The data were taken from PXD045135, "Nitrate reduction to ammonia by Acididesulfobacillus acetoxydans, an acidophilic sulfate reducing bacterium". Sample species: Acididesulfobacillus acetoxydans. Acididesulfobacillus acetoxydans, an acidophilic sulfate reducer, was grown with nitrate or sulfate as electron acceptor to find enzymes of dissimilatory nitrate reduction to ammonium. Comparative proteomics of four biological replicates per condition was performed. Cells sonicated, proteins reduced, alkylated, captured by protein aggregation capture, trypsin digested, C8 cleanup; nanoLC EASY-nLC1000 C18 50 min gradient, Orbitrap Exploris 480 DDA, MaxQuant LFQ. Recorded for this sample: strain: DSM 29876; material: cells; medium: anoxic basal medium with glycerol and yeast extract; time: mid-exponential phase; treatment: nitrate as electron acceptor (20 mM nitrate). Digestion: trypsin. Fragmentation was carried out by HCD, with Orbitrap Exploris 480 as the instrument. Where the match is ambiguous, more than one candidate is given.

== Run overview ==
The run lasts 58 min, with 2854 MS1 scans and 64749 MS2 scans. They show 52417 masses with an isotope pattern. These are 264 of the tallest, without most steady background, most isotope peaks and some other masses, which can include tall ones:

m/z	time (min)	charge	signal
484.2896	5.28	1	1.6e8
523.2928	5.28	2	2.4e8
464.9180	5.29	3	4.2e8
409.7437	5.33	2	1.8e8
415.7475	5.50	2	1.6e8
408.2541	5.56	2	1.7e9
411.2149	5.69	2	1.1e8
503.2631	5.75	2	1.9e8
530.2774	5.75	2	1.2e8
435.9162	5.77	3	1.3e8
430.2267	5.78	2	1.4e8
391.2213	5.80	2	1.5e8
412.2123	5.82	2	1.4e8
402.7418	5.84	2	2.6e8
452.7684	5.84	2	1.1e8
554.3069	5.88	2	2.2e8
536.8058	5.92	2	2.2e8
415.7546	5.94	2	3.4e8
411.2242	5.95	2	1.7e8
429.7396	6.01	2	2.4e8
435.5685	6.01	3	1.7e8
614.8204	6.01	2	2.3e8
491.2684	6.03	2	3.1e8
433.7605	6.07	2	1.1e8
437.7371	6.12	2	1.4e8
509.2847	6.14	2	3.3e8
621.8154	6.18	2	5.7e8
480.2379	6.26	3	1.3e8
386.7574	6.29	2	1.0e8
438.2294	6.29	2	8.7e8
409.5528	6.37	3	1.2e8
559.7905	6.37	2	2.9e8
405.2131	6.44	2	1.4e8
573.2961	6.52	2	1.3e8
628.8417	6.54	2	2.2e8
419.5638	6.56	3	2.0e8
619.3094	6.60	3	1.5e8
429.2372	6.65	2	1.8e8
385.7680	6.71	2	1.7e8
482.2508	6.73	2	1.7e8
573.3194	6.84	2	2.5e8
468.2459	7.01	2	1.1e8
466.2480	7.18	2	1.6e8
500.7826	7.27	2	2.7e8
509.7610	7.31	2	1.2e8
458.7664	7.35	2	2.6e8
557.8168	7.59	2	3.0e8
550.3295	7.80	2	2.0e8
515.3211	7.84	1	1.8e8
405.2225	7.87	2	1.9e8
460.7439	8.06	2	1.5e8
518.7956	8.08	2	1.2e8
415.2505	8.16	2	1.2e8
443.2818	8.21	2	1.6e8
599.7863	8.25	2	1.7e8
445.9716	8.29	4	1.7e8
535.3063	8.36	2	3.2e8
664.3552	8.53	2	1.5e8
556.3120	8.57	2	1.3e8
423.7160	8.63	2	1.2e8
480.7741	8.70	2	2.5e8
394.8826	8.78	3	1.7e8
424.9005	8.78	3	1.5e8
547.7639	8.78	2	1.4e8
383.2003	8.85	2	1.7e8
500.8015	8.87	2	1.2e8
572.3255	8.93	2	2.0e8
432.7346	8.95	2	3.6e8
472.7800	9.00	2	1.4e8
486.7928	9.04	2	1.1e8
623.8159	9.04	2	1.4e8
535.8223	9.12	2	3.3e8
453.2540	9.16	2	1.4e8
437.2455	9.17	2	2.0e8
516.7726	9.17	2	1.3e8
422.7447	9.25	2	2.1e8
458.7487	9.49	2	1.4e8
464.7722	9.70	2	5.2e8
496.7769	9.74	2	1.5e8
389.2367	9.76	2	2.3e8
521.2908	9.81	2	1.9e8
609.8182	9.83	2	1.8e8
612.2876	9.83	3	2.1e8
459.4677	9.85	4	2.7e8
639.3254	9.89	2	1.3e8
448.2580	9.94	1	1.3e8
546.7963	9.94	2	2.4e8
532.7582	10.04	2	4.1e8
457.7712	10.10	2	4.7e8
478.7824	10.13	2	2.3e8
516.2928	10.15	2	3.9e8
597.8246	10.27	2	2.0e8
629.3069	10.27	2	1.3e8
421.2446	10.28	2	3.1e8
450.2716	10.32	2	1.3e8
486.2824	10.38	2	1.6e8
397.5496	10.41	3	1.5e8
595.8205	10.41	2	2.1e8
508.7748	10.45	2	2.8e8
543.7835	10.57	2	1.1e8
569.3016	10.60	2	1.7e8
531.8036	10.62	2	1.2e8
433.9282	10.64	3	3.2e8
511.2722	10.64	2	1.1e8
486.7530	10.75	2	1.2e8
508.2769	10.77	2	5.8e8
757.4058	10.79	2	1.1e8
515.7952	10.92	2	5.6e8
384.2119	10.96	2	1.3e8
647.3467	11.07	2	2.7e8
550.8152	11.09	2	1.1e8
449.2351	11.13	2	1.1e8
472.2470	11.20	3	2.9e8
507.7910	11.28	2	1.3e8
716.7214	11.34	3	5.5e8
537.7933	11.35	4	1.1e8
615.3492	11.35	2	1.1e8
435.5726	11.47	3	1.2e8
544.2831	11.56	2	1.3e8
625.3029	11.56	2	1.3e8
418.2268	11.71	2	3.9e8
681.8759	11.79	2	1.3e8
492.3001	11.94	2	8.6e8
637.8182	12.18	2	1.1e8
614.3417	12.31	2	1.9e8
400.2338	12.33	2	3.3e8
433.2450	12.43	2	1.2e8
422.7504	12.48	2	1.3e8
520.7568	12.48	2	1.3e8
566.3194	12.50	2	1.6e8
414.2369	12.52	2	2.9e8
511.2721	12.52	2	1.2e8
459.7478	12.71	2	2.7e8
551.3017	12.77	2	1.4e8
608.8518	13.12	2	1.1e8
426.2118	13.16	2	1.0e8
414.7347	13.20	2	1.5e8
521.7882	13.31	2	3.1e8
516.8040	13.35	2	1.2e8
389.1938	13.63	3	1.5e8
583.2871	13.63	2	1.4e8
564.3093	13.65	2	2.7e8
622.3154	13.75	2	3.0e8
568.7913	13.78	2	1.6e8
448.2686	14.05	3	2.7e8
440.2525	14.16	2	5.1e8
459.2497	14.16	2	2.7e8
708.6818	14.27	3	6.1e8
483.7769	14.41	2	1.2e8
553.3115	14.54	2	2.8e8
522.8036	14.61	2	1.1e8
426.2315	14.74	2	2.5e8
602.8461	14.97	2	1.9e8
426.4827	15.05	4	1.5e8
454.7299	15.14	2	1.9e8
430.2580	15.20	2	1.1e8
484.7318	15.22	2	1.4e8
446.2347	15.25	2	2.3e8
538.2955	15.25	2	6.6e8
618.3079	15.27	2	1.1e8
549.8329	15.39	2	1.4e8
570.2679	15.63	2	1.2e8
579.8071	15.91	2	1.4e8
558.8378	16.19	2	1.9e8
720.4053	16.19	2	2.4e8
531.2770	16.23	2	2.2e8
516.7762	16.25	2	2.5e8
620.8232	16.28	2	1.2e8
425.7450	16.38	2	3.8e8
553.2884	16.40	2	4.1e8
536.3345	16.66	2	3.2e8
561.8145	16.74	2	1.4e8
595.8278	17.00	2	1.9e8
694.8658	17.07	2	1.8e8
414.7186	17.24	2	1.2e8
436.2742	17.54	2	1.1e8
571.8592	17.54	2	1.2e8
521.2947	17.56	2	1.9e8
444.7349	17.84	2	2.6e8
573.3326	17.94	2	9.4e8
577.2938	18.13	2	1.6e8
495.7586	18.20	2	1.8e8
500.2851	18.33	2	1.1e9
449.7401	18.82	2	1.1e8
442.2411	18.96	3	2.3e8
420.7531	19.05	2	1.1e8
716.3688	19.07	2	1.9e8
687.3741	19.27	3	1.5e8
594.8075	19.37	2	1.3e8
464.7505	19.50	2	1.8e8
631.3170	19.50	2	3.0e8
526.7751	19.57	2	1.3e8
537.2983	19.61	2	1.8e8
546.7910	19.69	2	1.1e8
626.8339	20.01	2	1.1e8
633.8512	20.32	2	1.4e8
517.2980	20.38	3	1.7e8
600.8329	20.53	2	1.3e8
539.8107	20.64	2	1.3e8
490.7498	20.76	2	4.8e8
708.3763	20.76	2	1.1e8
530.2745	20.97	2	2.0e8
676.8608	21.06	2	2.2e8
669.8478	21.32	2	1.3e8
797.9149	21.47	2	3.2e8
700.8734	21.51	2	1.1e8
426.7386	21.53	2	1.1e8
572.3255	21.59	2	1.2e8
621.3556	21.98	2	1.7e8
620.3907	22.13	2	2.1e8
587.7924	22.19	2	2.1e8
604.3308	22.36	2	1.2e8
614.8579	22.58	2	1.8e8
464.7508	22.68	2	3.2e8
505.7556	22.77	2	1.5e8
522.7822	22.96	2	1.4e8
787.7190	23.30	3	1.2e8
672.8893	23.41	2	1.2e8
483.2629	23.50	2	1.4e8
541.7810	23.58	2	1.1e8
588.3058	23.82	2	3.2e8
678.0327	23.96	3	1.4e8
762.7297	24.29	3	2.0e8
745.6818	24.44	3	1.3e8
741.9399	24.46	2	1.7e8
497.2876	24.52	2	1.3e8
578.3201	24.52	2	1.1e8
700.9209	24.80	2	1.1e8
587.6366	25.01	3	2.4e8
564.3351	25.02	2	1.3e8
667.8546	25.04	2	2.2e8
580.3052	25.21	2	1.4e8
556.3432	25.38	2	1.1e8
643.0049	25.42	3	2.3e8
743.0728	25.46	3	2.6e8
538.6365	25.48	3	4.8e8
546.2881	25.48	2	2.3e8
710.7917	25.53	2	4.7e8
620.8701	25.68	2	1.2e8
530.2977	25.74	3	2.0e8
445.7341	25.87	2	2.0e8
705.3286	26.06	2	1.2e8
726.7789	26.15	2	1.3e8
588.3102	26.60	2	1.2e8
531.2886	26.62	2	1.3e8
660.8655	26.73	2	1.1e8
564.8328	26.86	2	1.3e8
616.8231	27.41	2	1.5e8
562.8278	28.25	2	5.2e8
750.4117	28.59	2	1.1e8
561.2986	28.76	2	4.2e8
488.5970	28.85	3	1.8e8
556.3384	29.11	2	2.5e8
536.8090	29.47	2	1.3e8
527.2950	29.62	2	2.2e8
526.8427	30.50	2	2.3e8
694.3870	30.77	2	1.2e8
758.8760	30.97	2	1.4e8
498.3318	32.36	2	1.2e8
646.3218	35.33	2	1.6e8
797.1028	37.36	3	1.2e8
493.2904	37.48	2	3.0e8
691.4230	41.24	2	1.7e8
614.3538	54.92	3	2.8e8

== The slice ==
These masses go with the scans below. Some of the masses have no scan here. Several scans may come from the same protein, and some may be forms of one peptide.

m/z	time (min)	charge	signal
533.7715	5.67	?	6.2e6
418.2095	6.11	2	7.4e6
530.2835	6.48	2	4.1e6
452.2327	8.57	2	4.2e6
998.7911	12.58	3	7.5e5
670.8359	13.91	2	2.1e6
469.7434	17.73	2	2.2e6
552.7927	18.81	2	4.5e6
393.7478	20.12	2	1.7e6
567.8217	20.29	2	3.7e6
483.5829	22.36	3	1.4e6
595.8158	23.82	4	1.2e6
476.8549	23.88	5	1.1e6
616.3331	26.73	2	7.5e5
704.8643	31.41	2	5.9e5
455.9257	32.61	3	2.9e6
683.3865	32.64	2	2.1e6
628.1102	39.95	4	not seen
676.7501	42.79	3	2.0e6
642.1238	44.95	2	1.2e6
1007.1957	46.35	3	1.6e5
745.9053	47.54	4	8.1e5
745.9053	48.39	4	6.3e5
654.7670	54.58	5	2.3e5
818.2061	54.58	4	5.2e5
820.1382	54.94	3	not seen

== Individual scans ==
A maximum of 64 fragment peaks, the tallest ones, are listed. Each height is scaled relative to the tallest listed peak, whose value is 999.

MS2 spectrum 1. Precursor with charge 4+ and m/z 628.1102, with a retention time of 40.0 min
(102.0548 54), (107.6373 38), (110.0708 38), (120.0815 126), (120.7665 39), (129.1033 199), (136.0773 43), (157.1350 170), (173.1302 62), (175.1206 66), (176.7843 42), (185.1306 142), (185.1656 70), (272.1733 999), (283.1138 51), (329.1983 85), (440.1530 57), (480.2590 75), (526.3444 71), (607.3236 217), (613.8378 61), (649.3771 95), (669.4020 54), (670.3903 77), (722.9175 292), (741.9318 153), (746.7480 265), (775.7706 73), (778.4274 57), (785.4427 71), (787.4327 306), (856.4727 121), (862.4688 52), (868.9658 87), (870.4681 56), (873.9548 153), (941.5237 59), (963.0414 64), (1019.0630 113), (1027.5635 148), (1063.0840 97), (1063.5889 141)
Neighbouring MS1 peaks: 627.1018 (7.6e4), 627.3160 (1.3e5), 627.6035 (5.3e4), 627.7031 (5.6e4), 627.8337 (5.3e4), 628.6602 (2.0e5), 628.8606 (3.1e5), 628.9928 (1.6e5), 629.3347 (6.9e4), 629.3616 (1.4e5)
Peak labels:
175.1206	y1
272.1733	y2
741.9318	y12²⁺
775.7706	y19³⁺
185.1306	b2
785.4427	b7
1027.5635	b9
941.5237	b16²⁺
746.7480	b19³⁺
868.9658	b15-NH3²⁺
157.1350	a2
102.0548	imm. E
Interpretation: LAETLKEEISQLIREQLKDPR
Confidence: probable

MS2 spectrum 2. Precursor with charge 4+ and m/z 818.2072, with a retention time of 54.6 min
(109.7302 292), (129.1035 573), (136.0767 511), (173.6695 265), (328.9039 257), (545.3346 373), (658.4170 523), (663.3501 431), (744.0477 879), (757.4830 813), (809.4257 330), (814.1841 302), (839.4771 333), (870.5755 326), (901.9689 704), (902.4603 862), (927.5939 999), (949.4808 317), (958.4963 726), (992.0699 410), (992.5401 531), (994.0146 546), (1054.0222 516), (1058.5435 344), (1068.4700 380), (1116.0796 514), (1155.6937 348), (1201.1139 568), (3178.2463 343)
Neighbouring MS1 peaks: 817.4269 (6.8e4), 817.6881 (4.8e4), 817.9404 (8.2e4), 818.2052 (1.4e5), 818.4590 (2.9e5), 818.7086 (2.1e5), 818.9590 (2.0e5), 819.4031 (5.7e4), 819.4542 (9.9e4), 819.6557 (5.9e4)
Peak labels:
545.3346	y5
658.4170	y6
757.4830	y7
870.5755	y8
927.5939	y9
1155.6937	y11
901.9689	b16²⁺
958.4963	b17²⁺
994.0146	b18²⁺
744.0477	b20³⁺
129.1035	y1-H2O
949.4808	b17-H2O²⁺
Interpretation: ADERPDKLSPDRPVPEIAQDLGLVLGDILK
Confidence: probable

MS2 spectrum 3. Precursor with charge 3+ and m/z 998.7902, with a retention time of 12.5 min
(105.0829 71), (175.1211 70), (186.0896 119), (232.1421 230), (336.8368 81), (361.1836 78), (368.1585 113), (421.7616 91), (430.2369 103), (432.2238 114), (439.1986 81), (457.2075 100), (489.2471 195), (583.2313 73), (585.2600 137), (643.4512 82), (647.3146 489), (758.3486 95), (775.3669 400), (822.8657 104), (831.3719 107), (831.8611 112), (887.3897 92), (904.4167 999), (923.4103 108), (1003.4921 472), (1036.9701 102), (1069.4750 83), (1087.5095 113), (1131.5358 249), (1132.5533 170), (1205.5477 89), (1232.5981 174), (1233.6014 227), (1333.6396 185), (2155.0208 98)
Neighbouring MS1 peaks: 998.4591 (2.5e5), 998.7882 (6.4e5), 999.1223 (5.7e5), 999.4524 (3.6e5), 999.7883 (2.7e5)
Peak labels: none
Interpretation: unknown
Part of the spectrum fits: EAGQAQMNKGAGTSAEETTQVEQGTGAEGR (3+, m/z 998.46): y2 232.1421, y3 361.1836, b5 457.2075, b6 585.2600, y7 647.3146, y8 775.3669, y9 904.4167, y11 1131.5358, y13 1333.6396

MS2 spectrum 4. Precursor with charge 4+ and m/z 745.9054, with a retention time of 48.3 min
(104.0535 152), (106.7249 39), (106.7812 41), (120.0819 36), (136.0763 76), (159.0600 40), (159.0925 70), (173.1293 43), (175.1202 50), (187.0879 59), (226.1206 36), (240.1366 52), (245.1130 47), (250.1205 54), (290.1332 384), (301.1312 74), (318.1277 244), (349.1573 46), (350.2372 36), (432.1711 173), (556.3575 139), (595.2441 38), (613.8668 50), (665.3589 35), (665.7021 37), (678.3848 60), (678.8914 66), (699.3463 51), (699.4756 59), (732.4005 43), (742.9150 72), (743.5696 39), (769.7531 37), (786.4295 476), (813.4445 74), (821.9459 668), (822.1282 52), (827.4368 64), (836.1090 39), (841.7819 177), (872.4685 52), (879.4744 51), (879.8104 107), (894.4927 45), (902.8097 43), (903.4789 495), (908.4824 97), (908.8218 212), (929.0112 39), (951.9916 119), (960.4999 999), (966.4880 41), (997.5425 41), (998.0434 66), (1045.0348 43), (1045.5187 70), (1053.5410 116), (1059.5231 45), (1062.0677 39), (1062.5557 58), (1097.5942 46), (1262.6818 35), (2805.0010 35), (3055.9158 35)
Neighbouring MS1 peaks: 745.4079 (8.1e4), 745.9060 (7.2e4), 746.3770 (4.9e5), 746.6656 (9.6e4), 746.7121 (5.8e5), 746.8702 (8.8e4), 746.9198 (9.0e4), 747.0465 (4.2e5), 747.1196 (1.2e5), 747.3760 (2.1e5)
Peak labels:
175.1202	y1
872.4685	y16²⁺
929.0112	y17²⁺
997.5425	y18²⁺
665.3589	y18³⁺
1062.0677	y19²⁺
1097.5942	y20²⁺
769.7531	y21³⁺
841.7819	y23³⁺
879.4744	y24³⁺
908.4824	y25³⁺
1053.5410	y19-NH3²⁺
240.1366	b3-H2O
960.4999	b19-NH3²⁺
879.8104	y24³⁺ M+1
908.8218	y25³⁺ M+1
998.0434	y18²⁺ M+1
Interpretation: GSISISELAEHLNLANSTVSGIVDRLER
Confidence: probable

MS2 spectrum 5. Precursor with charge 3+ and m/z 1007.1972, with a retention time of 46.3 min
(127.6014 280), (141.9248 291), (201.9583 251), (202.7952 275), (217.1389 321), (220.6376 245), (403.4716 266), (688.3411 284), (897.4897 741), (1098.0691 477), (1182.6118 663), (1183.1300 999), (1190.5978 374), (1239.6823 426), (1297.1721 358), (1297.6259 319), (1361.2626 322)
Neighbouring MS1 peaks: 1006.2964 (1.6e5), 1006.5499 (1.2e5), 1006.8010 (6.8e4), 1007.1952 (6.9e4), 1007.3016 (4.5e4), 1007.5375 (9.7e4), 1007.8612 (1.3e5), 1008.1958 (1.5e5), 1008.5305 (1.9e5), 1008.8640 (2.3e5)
Peak labels:
897.4897	y10
1182.6118	y23²⁺
1297.6259	b12
Interpretation: EGLQDLGINLDELLRQEADPGLGNGGLGR
Confidence: uncertain

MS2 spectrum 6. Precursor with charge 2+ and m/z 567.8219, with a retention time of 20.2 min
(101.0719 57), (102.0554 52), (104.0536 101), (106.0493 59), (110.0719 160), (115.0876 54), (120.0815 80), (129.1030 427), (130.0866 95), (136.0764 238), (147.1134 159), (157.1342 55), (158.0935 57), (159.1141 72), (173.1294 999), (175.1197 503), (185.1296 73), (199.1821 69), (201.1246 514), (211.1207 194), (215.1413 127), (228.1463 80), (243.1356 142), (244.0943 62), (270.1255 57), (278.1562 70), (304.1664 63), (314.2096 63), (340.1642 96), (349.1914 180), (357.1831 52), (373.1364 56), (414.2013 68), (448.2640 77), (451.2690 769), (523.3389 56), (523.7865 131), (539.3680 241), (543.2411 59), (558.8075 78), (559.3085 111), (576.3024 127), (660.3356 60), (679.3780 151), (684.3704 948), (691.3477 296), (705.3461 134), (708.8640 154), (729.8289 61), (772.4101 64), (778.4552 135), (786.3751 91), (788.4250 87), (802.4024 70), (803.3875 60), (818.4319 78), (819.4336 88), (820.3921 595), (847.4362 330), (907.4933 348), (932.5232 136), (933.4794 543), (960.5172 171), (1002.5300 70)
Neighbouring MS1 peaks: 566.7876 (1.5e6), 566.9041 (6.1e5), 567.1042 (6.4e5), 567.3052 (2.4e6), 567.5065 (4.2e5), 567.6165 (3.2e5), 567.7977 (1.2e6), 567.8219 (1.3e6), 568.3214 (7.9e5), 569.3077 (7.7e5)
Peak labels:
175.1197	y1
451.2690	y3
679.3780	y5
778.4552	y6
907.4933	y7
228.1463	b2
684.3704	b6
847.4362	b7
960.5172	b8
158.0935	y1-NH3
523.7865	y8-NH3²⁺
211.1207	b2-NH3
340.1642	b3-NH3
819.4336	a7
932.5232	a8
558.8075	precursor-H2O²⁺
559.3085	precursor-NH3²⁺
102.0554	imm. E
136.0764	imm. Y
Interpretation: AREVLDYIR
Confidence: secure
Likely interfering peptide: SLIENEVAMK (2+, m/z 567.30): y1 147.1134, b2 201.1246, y2 278.1562, b3 314.2096, y3 349.1914, y4 448.2640, y6 691.3477, y7 820.3921, y8 933.4794

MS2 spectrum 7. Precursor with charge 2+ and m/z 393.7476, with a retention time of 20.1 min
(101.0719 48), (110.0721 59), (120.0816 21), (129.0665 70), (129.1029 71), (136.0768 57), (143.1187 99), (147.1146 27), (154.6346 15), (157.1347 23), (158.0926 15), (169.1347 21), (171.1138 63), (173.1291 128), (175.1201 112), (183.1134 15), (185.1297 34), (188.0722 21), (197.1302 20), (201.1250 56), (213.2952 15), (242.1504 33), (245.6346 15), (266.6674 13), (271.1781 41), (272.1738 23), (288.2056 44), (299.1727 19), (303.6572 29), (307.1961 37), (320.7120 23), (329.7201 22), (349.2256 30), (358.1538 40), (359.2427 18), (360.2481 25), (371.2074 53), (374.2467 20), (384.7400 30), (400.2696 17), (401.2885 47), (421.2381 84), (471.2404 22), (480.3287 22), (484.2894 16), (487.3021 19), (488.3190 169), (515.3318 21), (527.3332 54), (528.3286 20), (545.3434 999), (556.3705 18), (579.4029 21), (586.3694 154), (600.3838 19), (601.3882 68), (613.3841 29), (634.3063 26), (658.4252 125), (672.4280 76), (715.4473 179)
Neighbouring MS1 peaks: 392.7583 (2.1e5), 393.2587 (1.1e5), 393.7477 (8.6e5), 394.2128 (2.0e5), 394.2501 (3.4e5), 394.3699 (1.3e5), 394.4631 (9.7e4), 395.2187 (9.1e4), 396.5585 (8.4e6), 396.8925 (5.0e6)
Peak labels:
175.1201	y1
288.2056	y2
401.2885	y3
488.3190	y4
545.3434	y5
658.4252	y6
329.7201	y6²⁺
715.4473	y7
129.0665	b2
242.1504	b3
299.1727	b4
158.0926	y1-NH3
271.1781	y2-NH3
527.3332	y5-H2O
320.7120	y6-H2O²⁺
349.2256	y7-H2O²⁺
101.0719	a2
384.7400	precursor-H2O²⁺
143.1187	int(GL-CO)
171.1138	int(GL)
173.1291	int(SI-CO)
183.1134	int(SI-H2O)
201.1250	int(SI)
Interpretation: AGLGSIIR
Confidence: secure

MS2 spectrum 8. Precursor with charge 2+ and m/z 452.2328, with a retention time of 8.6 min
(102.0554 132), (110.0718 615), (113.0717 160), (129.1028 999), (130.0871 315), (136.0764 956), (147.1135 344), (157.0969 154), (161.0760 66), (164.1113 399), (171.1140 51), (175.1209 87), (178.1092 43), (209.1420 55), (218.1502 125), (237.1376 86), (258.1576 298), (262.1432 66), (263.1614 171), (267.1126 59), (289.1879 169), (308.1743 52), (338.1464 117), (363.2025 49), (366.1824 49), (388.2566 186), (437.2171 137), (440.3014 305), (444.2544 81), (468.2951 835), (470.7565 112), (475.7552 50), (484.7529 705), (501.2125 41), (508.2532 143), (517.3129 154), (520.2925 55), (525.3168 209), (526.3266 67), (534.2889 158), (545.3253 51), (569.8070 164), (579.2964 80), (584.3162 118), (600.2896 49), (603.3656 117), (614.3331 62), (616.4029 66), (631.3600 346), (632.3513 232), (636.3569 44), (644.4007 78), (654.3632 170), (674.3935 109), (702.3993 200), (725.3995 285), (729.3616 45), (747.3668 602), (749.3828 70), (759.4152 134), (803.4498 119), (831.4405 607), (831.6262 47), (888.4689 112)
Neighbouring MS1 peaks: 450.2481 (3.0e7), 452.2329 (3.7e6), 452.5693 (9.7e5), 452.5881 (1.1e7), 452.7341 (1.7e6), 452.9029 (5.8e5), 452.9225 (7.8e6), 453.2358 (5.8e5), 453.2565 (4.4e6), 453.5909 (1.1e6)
Peak labels:
175.1209	y1
517.3129	y4
747.3668	y6
157.0969	b2
614.3331	y5-H2O
729.3616	y6-H2O
129.1028	a2
Interpretation: GVDDQTLR
Confidence: favoured
Likely interfering peptide: RTPLYAEHVAAK (3+, m/z 452.59): y1 147.1135, y2 218.1502, b2 258.1576, y3 289.1879, y4 388.2566, b4 468.2951, y5 525.3168, b5 631.3600, b7 831.4405

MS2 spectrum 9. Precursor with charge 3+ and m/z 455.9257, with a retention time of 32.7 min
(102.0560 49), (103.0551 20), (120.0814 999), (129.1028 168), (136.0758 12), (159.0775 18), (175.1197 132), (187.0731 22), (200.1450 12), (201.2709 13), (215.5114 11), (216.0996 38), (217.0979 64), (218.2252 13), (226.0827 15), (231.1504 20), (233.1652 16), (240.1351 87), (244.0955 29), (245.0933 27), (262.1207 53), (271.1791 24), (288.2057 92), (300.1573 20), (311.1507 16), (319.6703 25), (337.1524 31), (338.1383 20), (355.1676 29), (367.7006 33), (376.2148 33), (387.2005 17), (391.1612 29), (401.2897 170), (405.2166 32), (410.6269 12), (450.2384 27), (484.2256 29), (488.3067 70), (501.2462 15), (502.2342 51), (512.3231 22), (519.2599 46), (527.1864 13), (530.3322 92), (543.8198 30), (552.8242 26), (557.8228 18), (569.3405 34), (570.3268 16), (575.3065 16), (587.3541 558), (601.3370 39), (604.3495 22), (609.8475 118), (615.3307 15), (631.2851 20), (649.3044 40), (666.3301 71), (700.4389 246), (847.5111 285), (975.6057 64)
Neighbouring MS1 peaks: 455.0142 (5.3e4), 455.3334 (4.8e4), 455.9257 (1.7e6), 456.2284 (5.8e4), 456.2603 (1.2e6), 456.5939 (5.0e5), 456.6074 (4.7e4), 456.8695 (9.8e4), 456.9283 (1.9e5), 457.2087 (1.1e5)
Peak labels:
175.1197	y1
288.2057	y2
401.2897	y3
530.3322	y4
587.3541	y5
700.4389	y6
847.5111	y7
975.6057	y8
488.3067	y8²⁺
552.8242	y9²⁺
609.8475	y10²⁺
262.1207	b2
391.1612	b3
519.2599	b4
666.3301	b5
271.1791	y2-NH3
512.3231	y4-H2O
569.3405	y5-H2O
570.3268	y5-NH3
543.8198	y9-H2O²⁺
601.3370	y10-NH3²⁺
245.0933	b2-NH3
501.2462	b4-H2O
502.2342	b4-NH3
649.3044	b5-NH3
159.0775	int(GE-CO)
187.0731	int(GE)
216.0996	int(NE-CO)
226.0827	int(NE-H2O)
244.0955	int(NE)
300.1573	int(LGE)
405.2166	int(EKF)
102.0560	imm. E
120.0814	imm. F
Interpretation: FNEKFLGELLR
Confidence: secure

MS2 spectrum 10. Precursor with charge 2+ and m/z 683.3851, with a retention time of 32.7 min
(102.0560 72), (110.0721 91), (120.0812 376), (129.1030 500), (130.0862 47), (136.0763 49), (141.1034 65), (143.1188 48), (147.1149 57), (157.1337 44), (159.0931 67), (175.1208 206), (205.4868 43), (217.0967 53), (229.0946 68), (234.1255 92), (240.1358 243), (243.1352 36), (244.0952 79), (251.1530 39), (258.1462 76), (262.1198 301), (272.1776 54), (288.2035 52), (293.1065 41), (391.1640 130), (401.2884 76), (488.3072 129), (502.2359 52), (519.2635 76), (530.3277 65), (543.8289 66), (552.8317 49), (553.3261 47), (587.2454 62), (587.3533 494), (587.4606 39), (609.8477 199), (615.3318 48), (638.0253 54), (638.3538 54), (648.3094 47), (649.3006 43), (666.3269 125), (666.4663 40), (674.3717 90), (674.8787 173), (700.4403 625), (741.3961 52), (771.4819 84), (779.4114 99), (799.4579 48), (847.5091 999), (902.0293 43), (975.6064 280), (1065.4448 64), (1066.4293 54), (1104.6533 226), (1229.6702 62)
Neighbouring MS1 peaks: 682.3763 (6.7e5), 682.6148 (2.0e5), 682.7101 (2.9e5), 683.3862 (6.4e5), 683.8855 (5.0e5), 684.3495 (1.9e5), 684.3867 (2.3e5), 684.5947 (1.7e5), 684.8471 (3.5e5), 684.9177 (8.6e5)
The same neutral mass as scan 9, at another charge and at about the same time. The peaks in common include that scan's y4, y5, y6, y7, y8, y8²⁺, y9²⁺ and y10²⁺.
Peak labels:
175.1208	y1
288.2035	y2
401.2884	y3
530.3277	y4
587.3533	y5
700.4403	y6
847.5091	y7
975.6064	y8
488.3072	y8²⁺
1104.6533	y9
552.8317	y9²⁺
609.8477	y10²⁺
262.1198	b2
391.1640	b3
519.2635	b4
666.3269	b5
779.4114	b6
543.8289	y9-H2O²⁺
502.2359	b4-NH3
648.3094	b5-H2O
649.3006	b5-NH3
234.1255	a2
674.3717	precursor-H2O²⁺
674.8787	precursor-NH3²⁺
240.1358	int(EK-H2O)
243.1352	int(EL)
244.0952	int(NE)
258.1462	int(EK)
102.0560	imm. E
120.0812	imm. F
Interpretation: FNEKFLGELLR
Confidence: secure

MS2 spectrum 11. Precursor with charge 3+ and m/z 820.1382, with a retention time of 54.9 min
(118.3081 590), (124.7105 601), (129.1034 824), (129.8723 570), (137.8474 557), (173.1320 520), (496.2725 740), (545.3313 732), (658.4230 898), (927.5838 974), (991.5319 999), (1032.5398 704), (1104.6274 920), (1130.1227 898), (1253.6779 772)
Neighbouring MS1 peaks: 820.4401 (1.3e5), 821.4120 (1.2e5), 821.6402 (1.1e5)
Compared with scan 2, this peptide measures about 811.41 Da lighter. Shared peaks include that scan's y5, y6 and y9. Moved by the same mass, divided by the ion's charge: that scan's b16²⁺ to 496.2725 (b9²⁺ here).
Peak labels:
545.3313	y5
658.4230	y6
927.5838	y9
991.5319	b9
496.2725	b9²⁺
1104.6274	b10
129.1034	y1-H2O
173.1320	a2
Interpretation: LSPDRPVPEIAQDLGLVLGDILK
Confidence: uncertain

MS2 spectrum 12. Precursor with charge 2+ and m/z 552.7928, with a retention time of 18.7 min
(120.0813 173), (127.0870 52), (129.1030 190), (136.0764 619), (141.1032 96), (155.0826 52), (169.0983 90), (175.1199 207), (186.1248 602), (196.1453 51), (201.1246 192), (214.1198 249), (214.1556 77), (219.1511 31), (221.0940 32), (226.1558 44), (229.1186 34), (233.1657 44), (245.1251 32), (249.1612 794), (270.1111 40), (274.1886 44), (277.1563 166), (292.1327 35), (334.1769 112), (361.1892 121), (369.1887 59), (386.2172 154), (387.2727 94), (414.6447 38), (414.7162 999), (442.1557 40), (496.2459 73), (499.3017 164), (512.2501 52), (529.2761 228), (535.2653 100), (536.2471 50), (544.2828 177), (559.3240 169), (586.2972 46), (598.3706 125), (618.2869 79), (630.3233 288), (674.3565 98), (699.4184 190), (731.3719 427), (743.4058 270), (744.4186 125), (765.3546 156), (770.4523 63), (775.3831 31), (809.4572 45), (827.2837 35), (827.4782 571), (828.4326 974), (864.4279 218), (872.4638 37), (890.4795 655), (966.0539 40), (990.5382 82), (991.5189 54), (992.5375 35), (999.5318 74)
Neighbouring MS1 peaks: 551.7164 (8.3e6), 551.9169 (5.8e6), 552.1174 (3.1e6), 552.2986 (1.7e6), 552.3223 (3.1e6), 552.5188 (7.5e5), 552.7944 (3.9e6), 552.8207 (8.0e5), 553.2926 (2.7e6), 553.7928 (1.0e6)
Peak labels:
175.1199	y1
274.1886	y2
387.2727	y3
559.3240	y5
674.3565	y6
731.3719	y7
828.4326	y8
414.7162	y8²⁺
496.2459	y9²⁺
277.1563	b2
249.1612	a2
544.2828	precursor-NH3²⁺
127.0870	int(PG-CO)
155.0826	int(PG)
201.1246	int(DL-CO)
229.1186	int(DL)
270.1111	int(PGD)
442.1557	int(PGDGD)
136.0764	imm. Y
Interpretation: IYPGDGDLVR
Confidence: secure
Likely interfering peptide: LYGATVIPNR (2+, m/z 552.32): b3 334.1769, y3 386.2172, y4 499.3017, y5 598.3706, y6 699.4184, y7 770.4523, y8 827.4782, y9 990.5382

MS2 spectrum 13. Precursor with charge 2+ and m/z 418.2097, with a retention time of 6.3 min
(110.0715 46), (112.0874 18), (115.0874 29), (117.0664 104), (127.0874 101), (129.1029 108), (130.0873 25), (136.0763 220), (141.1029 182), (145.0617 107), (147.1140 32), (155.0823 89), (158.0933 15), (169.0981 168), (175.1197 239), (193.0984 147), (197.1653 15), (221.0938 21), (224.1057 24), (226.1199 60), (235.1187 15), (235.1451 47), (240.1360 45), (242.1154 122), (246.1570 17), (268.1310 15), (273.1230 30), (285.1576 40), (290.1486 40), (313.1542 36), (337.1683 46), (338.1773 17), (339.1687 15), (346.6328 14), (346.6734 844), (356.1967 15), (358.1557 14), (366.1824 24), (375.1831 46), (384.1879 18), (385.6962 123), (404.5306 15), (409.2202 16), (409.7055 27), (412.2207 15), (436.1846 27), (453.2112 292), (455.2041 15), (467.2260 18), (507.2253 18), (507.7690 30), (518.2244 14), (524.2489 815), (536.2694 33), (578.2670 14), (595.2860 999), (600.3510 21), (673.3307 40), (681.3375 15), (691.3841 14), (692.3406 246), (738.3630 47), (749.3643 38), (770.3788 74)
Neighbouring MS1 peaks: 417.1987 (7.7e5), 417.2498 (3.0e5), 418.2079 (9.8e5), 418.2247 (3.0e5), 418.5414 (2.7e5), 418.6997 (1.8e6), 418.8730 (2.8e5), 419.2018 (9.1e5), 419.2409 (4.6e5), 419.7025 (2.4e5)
Peak labels:
147.1140	y1
681.3375	y5
738.3630	y6
155.0823	b2
455.2041	b4
129.1029	y1-H2O
130.0873	y1-NH3
127.0874	a2
290.1486	a3
110.0715	imm. H
136.0763	imm. Y
Interpretation: PGYHYAK
Confidence: uncertain

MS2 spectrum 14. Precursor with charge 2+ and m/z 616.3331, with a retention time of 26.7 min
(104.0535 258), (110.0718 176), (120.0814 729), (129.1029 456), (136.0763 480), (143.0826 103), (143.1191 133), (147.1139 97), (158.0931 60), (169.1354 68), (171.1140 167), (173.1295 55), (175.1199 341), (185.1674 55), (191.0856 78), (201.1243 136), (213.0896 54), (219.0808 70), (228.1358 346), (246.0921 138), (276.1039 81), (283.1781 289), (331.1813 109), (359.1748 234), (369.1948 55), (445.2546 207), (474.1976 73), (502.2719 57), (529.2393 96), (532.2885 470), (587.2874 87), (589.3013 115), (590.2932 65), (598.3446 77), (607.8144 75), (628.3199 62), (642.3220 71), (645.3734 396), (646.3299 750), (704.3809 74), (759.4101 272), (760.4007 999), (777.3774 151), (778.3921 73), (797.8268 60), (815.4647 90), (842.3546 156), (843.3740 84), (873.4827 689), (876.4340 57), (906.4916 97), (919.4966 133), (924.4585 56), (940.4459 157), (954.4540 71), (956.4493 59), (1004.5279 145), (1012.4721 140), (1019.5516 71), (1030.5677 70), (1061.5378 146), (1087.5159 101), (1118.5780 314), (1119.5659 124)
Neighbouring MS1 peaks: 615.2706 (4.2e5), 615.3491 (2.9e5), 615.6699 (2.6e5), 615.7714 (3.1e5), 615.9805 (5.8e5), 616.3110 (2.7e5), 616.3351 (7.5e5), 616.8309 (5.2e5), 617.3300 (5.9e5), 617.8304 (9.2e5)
Peak labels:
175.1199	y1
445.2546	y5
532.2885	y6
645.3734	y7
760.4007	y8
873.4827	y9
1004.5279	y10
1061.5378	y11
1118.5780	y12
171.1140	b2
228.1358	b3
359.1748	b4
587.2874	b6
158.0931	y1-NH3
143.1191	a2
331.1813	a4
607.8144	precursor-NH3²⁺
173.1295	int(LS-CO)
201.1243	int(LS)
246.0921	int(GGM)
104.0535	imm. M
Interpretation: LGGMLDLSGGGVR
Confidence: secure

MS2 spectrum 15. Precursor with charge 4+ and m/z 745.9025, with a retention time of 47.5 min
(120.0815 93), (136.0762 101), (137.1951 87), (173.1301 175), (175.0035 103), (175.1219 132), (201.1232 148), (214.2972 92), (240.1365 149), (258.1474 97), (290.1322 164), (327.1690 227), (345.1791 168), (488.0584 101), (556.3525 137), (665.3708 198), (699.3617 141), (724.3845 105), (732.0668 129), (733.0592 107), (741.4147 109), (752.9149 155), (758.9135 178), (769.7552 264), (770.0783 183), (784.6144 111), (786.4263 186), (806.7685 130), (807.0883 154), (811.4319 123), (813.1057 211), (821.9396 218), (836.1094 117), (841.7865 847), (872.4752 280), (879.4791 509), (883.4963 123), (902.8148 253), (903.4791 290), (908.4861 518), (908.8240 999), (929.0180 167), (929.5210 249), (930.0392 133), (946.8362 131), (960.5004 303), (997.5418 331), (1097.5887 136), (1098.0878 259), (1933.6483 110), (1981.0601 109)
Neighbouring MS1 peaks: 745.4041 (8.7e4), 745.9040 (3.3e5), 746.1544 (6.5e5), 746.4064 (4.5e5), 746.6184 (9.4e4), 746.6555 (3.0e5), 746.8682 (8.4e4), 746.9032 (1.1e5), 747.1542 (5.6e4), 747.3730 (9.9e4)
The same precursor as scan 4. Shared peaks include scan 4's y16²⁺, y17²⁺, y18²⁺, y18³⁺, y21³⁺, y23³⁺, y24³⁺ and y25³⁺.
Peak labels:
175.1219	y1
758.9135	y14²⁺
872.4752	y16²⁺
929.0180	y17²⁺
997.5418	y18²⁺
665.3708	y18³⁺
732.0668	y20³⁺
769.7552	y21³⁺
841.7865	y23³⁺
879.4791	y24³⁺
908.4861	y25³⁺
258.1474	b3
345.1791	b4
1097.5887	b22²⁺
883.4963	y7-NH3
240.1365	b3-H2O
327.1690	b4-H2O
724.3845	b14-NH3²⁺
960.5004	b19-NH3²⁺
741.4147	precursor-H2O⁴⁺
173.1301	int(SI-CO)
201.1232	int(SI)
908.8240	y25³⁺ M+1
929.5210	y17²⁺ M+1
1098.0878	b22²⁺ M+1
Interpretation: GSISISELAEHLNLANSTVSGIVDRLER
Confidence: probable

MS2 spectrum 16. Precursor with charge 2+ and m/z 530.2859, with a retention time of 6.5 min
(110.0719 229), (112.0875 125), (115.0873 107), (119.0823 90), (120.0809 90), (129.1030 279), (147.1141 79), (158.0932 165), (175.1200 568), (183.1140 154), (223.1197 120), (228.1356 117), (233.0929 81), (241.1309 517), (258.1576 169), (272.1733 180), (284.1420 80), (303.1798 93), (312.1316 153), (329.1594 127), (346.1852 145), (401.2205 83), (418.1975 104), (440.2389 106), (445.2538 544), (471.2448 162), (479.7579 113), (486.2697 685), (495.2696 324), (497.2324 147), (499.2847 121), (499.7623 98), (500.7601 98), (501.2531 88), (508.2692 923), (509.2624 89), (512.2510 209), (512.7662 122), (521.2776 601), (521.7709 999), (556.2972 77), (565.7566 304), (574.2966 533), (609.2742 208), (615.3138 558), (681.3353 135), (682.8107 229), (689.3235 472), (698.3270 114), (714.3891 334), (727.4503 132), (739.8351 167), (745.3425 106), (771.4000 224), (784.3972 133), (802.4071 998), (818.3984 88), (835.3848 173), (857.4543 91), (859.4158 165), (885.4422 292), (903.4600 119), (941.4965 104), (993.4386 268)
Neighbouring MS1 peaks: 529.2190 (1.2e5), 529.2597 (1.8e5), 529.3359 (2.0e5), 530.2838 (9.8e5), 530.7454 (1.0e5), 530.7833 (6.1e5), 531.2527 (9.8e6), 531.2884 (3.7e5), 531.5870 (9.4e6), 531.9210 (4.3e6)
Peak labels:
175.1200	y1
346.1852	y3
445.2538	y4
574.2966	y5
689.3235	y6
802.4071	y7
479.7579	y8²⁺
258.1576	b2
486.2697	b4
615.3138	b5
771.4000	b7
885.4422	b8
158.0932	y1-NH3
329.1594	y3-NH3
784.3972	y7-H2O
471.2448	y8-NH3²⁺
241.1309	b2-NH3
857.4543	a8
521.2776	precursor-H2O²⁺
521.7709	precursor-NH3²⁺
112.0875	imm. R-NH3
Interpretation: TRIDEVGNR
Confidence: secure
Likely interfering peptide: LNFSHGTHEEHGAR (3+, m/z 531.25): b2 228.1356, y3 303.1798, y4 440.2389, y6 698.3270, y7 835.3848

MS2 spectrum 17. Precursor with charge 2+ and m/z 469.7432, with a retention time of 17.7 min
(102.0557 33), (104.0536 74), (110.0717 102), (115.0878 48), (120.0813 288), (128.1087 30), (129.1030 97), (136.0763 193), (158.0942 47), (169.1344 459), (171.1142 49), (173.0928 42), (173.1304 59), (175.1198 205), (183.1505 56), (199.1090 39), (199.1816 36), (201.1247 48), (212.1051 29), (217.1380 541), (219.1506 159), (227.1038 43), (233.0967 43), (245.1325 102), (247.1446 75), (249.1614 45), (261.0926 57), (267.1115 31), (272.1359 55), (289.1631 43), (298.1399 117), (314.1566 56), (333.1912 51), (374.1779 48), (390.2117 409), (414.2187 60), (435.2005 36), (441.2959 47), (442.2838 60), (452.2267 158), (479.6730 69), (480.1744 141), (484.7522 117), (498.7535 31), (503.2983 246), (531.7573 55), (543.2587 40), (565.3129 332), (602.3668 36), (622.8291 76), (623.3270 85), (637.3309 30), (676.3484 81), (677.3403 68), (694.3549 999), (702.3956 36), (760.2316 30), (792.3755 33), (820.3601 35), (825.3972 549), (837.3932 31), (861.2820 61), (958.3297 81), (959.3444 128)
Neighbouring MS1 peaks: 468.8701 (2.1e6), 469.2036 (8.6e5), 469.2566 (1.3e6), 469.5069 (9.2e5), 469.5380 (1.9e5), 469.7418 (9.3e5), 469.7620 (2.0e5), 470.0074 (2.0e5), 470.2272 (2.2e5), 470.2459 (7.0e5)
Peak labels:
175.1198	y1
289.1631	y2
452.2267	y3
565.3129	y4
694.3549	y5
825.3972	y6
245.1325	b2
374.1779	b3
158.0942	y1-NH3
272.1359	y2-NH3
435.2005	y3-NH3
676.3484	y5-H2O
217.1380	a2
233.0967	int(ME-CO)
261.0926	int(ME)
102.0557	imm. E
104.0536	imm. M
136.0763	imm. Y
Interpretation: IMELYNR
Confidence: secure
Likely interfering peptide: YLHEGGYKGGPIVIGSAR (4+, m/z 469.26): y3 333.1912, y4 390.2117, b3 414.2187, y5 503.2983, b4 543.2587, y6 602.3668

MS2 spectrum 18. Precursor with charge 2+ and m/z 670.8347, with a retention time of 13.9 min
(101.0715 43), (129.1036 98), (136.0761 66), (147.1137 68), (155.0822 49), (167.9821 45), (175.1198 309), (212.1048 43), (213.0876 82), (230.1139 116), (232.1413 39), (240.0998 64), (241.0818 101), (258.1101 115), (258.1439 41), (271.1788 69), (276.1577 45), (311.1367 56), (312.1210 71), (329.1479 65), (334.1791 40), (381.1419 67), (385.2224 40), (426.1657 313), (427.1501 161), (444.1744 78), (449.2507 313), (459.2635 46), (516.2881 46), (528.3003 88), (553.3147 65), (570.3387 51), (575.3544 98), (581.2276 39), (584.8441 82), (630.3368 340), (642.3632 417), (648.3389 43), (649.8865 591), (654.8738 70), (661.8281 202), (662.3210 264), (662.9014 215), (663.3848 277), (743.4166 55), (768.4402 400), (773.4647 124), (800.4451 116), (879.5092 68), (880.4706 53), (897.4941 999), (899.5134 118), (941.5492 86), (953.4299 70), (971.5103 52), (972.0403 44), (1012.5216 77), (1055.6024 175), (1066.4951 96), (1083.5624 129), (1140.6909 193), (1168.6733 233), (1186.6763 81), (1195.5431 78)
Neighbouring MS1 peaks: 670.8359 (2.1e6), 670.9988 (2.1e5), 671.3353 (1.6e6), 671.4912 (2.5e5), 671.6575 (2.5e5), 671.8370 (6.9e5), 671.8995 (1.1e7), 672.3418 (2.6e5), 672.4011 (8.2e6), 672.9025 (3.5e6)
Peak labels:
175.1198	y1
232.1413	y2
459.2635	y5
630.3368	y7
743.4166	y8
800.4451	y9
897.4941	y10
449.2507	y10²⁺
1012.5216	y11
1083.5624	y12
258.1101	b2
329.1479	b3
444.1744	b4
385.2224	y4-NH3
880.4706	y10-NH3
240.0998	b2-H2O
241.0818	b2-NH3
311.1367	b3-H2O
312.1210	b3-NH3
426.1657	b4-H2O
427.1501	b4-NH3
581.2276	b6-NH3
101.0715	a1
230.1139	a2
661.8281	precursor-H2O²⁺
662.3210	precursor-NH3²⁺
155.0822	int(PG)
213.0876	int(DP)
Interpretation: QEADPGLGNGGLGR
Confidence: secure

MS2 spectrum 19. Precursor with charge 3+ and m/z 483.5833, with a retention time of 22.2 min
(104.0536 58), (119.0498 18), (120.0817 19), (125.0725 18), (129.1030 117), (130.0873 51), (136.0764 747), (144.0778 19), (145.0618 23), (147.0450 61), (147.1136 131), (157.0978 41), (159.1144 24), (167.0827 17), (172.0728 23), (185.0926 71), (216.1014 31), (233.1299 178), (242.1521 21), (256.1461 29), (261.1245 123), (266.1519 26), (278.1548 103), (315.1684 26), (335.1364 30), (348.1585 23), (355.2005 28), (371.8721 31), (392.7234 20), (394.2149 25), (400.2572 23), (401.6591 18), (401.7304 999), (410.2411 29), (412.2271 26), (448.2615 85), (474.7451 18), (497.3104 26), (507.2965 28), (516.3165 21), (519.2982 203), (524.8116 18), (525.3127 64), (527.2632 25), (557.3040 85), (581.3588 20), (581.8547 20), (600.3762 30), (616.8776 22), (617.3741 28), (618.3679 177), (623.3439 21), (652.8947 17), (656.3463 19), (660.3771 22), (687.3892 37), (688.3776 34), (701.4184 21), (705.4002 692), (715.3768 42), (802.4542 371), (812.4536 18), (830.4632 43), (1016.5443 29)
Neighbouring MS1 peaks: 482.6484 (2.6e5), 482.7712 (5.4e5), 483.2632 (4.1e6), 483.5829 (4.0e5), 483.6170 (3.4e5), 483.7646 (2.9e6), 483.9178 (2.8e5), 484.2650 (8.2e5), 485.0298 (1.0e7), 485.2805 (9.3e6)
Peak labels:
147.1136	y1
600.3762	y5
701.4184	y6
830.4632	y7
1016.5443	y8
557.3040	y9²⁺
371.8721	y9³⁺
172.0728	b2
335.1364	b3
129.1030	y1-H2O
130.0873	y1-NH3
812.4536	y7-H2O
144.0778	a2
136.0764	imm. Y
Interpretation: NGYPWETPKLDK selected as M+1
Confidence: secure

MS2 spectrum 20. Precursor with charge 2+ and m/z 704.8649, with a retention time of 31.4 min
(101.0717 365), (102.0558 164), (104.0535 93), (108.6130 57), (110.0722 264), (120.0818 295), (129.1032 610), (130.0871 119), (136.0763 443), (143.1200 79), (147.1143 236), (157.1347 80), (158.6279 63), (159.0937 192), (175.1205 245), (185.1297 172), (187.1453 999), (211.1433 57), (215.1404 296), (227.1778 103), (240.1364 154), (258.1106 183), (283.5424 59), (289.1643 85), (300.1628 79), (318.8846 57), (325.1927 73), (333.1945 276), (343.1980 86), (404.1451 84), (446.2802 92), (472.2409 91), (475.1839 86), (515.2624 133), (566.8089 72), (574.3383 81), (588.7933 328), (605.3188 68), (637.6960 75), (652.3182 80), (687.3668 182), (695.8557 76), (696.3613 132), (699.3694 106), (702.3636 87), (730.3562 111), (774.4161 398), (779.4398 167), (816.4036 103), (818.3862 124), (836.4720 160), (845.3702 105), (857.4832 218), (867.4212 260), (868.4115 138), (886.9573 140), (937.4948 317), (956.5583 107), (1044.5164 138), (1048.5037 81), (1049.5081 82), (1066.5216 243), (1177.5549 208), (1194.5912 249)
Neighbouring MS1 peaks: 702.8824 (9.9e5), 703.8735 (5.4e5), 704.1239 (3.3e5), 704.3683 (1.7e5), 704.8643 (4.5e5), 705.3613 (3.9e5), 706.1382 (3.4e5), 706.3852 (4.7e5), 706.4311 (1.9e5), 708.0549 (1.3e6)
Peak labels:
147.1143	y1
333.1945	y2
446.2802	y3
574.3383	y4
774.4161	y6
937.4948	y7
1066.5216	y8
1194.5912	y9
215.1404	b2
343.1980	b3
472.2409	b4
129.1032	y1-H2O
130.0871	y1-NH3
1048.5037	y8-H2O
1049.5081	y8-NH3
1177.5549	y9-NH3
588.7933	y9-H2O²⁺
325.1927	b3-H2O
187.1453	a2
695.8557	precursor-H2O²⁺
696.3613	precursor-NH3²⁺
258.1106	int(QE)
101.0717	imm. Q
102.0558	imm. E
136.0763	imm. Y
159.0937	imm. W
Interpretation: TIQEYAEQIWK
Confidence: secure

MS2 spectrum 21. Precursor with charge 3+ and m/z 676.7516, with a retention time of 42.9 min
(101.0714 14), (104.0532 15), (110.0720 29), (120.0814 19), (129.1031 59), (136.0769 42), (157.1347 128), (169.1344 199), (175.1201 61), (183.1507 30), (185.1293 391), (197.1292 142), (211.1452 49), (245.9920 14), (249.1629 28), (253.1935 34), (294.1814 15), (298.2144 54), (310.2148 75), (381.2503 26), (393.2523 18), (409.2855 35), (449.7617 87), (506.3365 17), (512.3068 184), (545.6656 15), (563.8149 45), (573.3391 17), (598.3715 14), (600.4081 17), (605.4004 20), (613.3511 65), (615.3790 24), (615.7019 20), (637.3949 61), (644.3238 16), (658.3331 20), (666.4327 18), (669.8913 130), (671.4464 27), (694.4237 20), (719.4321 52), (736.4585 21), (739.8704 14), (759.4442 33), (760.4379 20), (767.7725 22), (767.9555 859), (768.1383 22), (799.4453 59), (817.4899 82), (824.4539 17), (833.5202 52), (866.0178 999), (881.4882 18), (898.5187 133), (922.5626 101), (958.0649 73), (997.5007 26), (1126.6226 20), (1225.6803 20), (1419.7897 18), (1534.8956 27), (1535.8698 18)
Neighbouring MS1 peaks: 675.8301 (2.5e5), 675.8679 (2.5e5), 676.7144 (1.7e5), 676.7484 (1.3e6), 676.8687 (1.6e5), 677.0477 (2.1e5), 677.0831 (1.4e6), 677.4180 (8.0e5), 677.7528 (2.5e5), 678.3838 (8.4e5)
Peak labels:
175.1201	y1
573.3391	y4
799.4453	y6
898.5187	y7
449.7617	y7²⁺
1126.6226	y9
563.8149	y9²⁺
1225.6803	y10
613.3511	y10²⁺
669.8913	y11²⁺
719.4321	y12²⁺
1534.8956	y13
767.9555	y13²⁺
817.4899	y14²⁺
866.0178	y15²⁺
922.5626	y16²⁺
615.3790	y16³⁺
958.0649	y17²⁺
185.1293	b2
298.2144	b3
881.4882	y7-NH3
759.4442	y13-NH3²⁺
157.1347	a2
169.1344	int(PV-CO)
183.1507	int(LP-CO)
197.1292	int(PV)
211.1452	int(LP)
294.1814	int(PVP)
310.2148	int(LPV)
381.2503	int(ALPV)
393.2523	int(PVPV)
409.2855	int(VPVL)
506.3365	int(PVPVL)
605.4004	int(PVPVLV)
637.3949	int(PVLVLD)
Interpretation: IALPVPVLVLDVPEEIRR
Confidence: secure

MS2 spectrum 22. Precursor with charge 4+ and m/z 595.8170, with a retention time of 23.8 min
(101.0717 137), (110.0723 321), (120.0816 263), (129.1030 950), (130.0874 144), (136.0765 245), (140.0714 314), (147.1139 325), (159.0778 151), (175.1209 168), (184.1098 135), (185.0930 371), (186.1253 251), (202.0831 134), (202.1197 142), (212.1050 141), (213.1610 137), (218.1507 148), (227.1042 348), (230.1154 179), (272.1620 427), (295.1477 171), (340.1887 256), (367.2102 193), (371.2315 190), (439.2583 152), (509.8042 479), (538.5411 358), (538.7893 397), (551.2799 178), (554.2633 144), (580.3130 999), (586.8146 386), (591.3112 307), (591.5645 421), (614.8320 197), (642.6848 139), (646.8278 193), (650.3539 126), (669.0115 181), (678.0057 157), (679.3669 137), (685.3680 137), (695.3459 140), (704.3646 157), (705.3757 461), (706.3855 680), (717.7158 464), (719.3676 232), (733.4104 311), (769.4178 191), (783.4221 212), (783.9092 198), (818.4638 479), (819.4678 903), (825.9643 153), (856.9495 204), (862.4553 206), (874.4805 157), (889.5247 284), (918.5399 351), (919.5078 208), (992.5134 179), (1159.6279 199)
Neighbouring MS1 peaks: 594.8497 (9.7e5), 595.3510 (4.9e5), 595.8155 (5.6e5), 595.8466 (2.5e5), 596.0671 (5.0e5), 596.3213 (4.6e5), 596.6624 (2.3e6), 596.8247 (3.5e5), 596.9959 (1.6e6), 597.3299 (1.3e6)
Peak labels:
147.1139	y1
218.1507	y2
733.4104	y7
367.2102	y7²⁺
862.4553	y8
1159.6279	y11
580.3130	y11²⁺
719.3676	y13²⁺
783.4221	y14²⁺
856.9495	y15²⁺
685.3680	y18³⁺
717.7158	y19³⁺
538.5411	y19⁴⁺
230.1154	b2
129.1030	y1-H2O
130.0874	y1-NH3
212.1050	b2-H2O
551.2799	b5-H2O
650.3539	b6-H2O
101.0717	a1
202.1197	a2
591.3112	precursor-H2O⁴⁺
591.5645	precursor-NH3⁴⁺
340.1887	int(PEI)
439.2583	int(PEIV)
554.2633	int(FKYD)
110.0723	imm. H
120.0816	imm. F
136.0765	imm. Y
538.7893	y19⁴⁺ M+1
Interpretation: QTPEIVFKYDPSIEHGAHIAK
Confidence: secure

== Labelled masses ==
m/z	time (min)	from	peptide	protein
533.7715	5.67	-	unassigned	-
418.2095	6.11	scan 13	PGYHYAK (uncertain)	Alpha-1,4 glucan phosphorylase (A0A8S0WQQ2), if the peptide is right
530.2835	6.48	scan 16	TRIDEVGNR	Flagellar protein YcgR (A0A8S0X712)
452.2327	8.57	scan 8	GVDDQTLR (uncertain)	Helix_turn_helix multiple antibiotic resistance protein (A0A8S0XBZ9), if the peptide is right
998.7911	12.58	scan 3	unassigned	-
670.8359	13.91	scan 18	QEADPGLGNGGLGR	Alpha-1,4 glucan phosphorylase (A0A8S0WQQ2)
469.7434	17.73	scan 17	IMELYNR	Alpha-1,4 glucan phosphorylase (A0A8S0WQQ2)
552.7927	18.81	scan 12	IYPGDGDLVR	Alpha-1,4 glucan phosphorylase (A0A8S0WQQ2)
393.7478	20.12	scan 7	AGLGSIIR	Alpha-1,4 glucan phosphorylase (A0A8S0WQQ2)
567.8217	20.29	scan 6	AREVLDYIR	Alpha-1,4 glucan phosphorylase (A0A8S0WQQ2)
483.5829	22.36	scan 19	NGYPWETPKLDK selected as M+1	Alpha-1,4 glucan phosphorylase (A0A8S0WQQ2)
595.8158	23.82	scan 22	QTPEIVFKYDPSIEHGAHIAK	rbfA
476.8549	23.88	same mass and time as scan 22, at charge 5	QTPEIVFKYDPSIEHGAHIAK	rbfA
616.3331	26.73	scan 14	LGGMLDLSGGGVR	Flagellar protein YcgR (A0A8S0X712)
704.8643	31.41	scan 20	TIQEYAEQIWK	Alpha-1,4 glucan phosphorylase (A0A8S0WQQ2)
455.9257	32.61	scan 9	FNEKFLGELLR	Helix_turn_helix multiple antibiotic resistance protein (A0A8S0XBZ9)
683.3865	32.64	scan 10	FNEKFLGELLR	Helix_turn_helix multiple antibiotic resistance protein (A0A8S0XBZ9)
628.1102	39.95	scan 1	LAETLKEEISQLIREQLKDPR	rbfA
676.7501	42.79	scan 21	IALPVPVLVLDVPEEIRR	Flagellar protein YcgR (A0A8S0X712)
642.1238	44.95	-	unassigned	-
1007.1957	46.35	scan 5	EGLQDLGINLDELLRQEADPGLGNGGLGR (uncertain)	Alpha-1,4 glucan phosphorylase (A0A8S0WQQ2), if the peptide is right
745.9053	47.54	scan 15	GSISISELAEHLNLANSTVSGIVDRLER	Helix_turn_helix multiple antibiotic resistance protein (A0A8S0XBZ9)
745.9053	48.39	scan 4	GSISISELAEHLNLANSTVSGIVDRLER	Helix_turn_helix multiple antibiotic resistance protein (A0A8S0XBZ9)
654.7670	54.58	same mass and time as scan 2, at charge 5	ADERPDKLSPDRPVPEIAQDLGLVLGDILK	Helix_turn_helix multiple antibiotic resistance protein (A0A8S0XBZ9)
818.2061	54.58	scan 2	ADERPDKLSPDRPVPEIAQDLGLVLGDILK	Helix_turn_helix multiple antibiotic resistance protein (A0A8S0XBZ9)
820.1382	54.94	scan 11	LSPDRPVPEIAQDLGLVLGDILK (uncertain)	Helix_turn_helix multiple antibiotic resistance protein (A0A8S0XBZ9), if the peptide is right

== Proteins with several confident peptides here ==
- Scans 1 and 22: 2 peptides of Ribosome-binding factor A (rbfA, A0A8S0XZP9). These scans cover residues 9-29 and 86-106 of its 122 residues.
- Scans 2, 4, 9, 10 and 15: 3 peptides of Helix_turn_helix multiple antibiotic resistance protein (DEACI_2495, A0A8S0XBZ9). These scans cover residues 6-35, 69-96 and 130-140 of its 179 residues. Scans 8 and 11 may belong here too.
- Scans 6, 7, 12, 17, 18, 19 and 20: 7 peptides of Alpha-1,4 glucan phosphorylase (DEACI_0807, A0A8S0WQQ2). These scans cover residues 104-117, 164-175, 287-294, 394-403, 557-563, 689-697 and 791-801 of its 806 residues. Scans 5 and 13 may belong here too.
- Scans 14, 16 and 21: 3 peptides of Flagellar protein YcgR (DEACI_0252, A0A8S0X712). These scans cover residues 28-36, 79-96 and 126-138 of its 214 residues.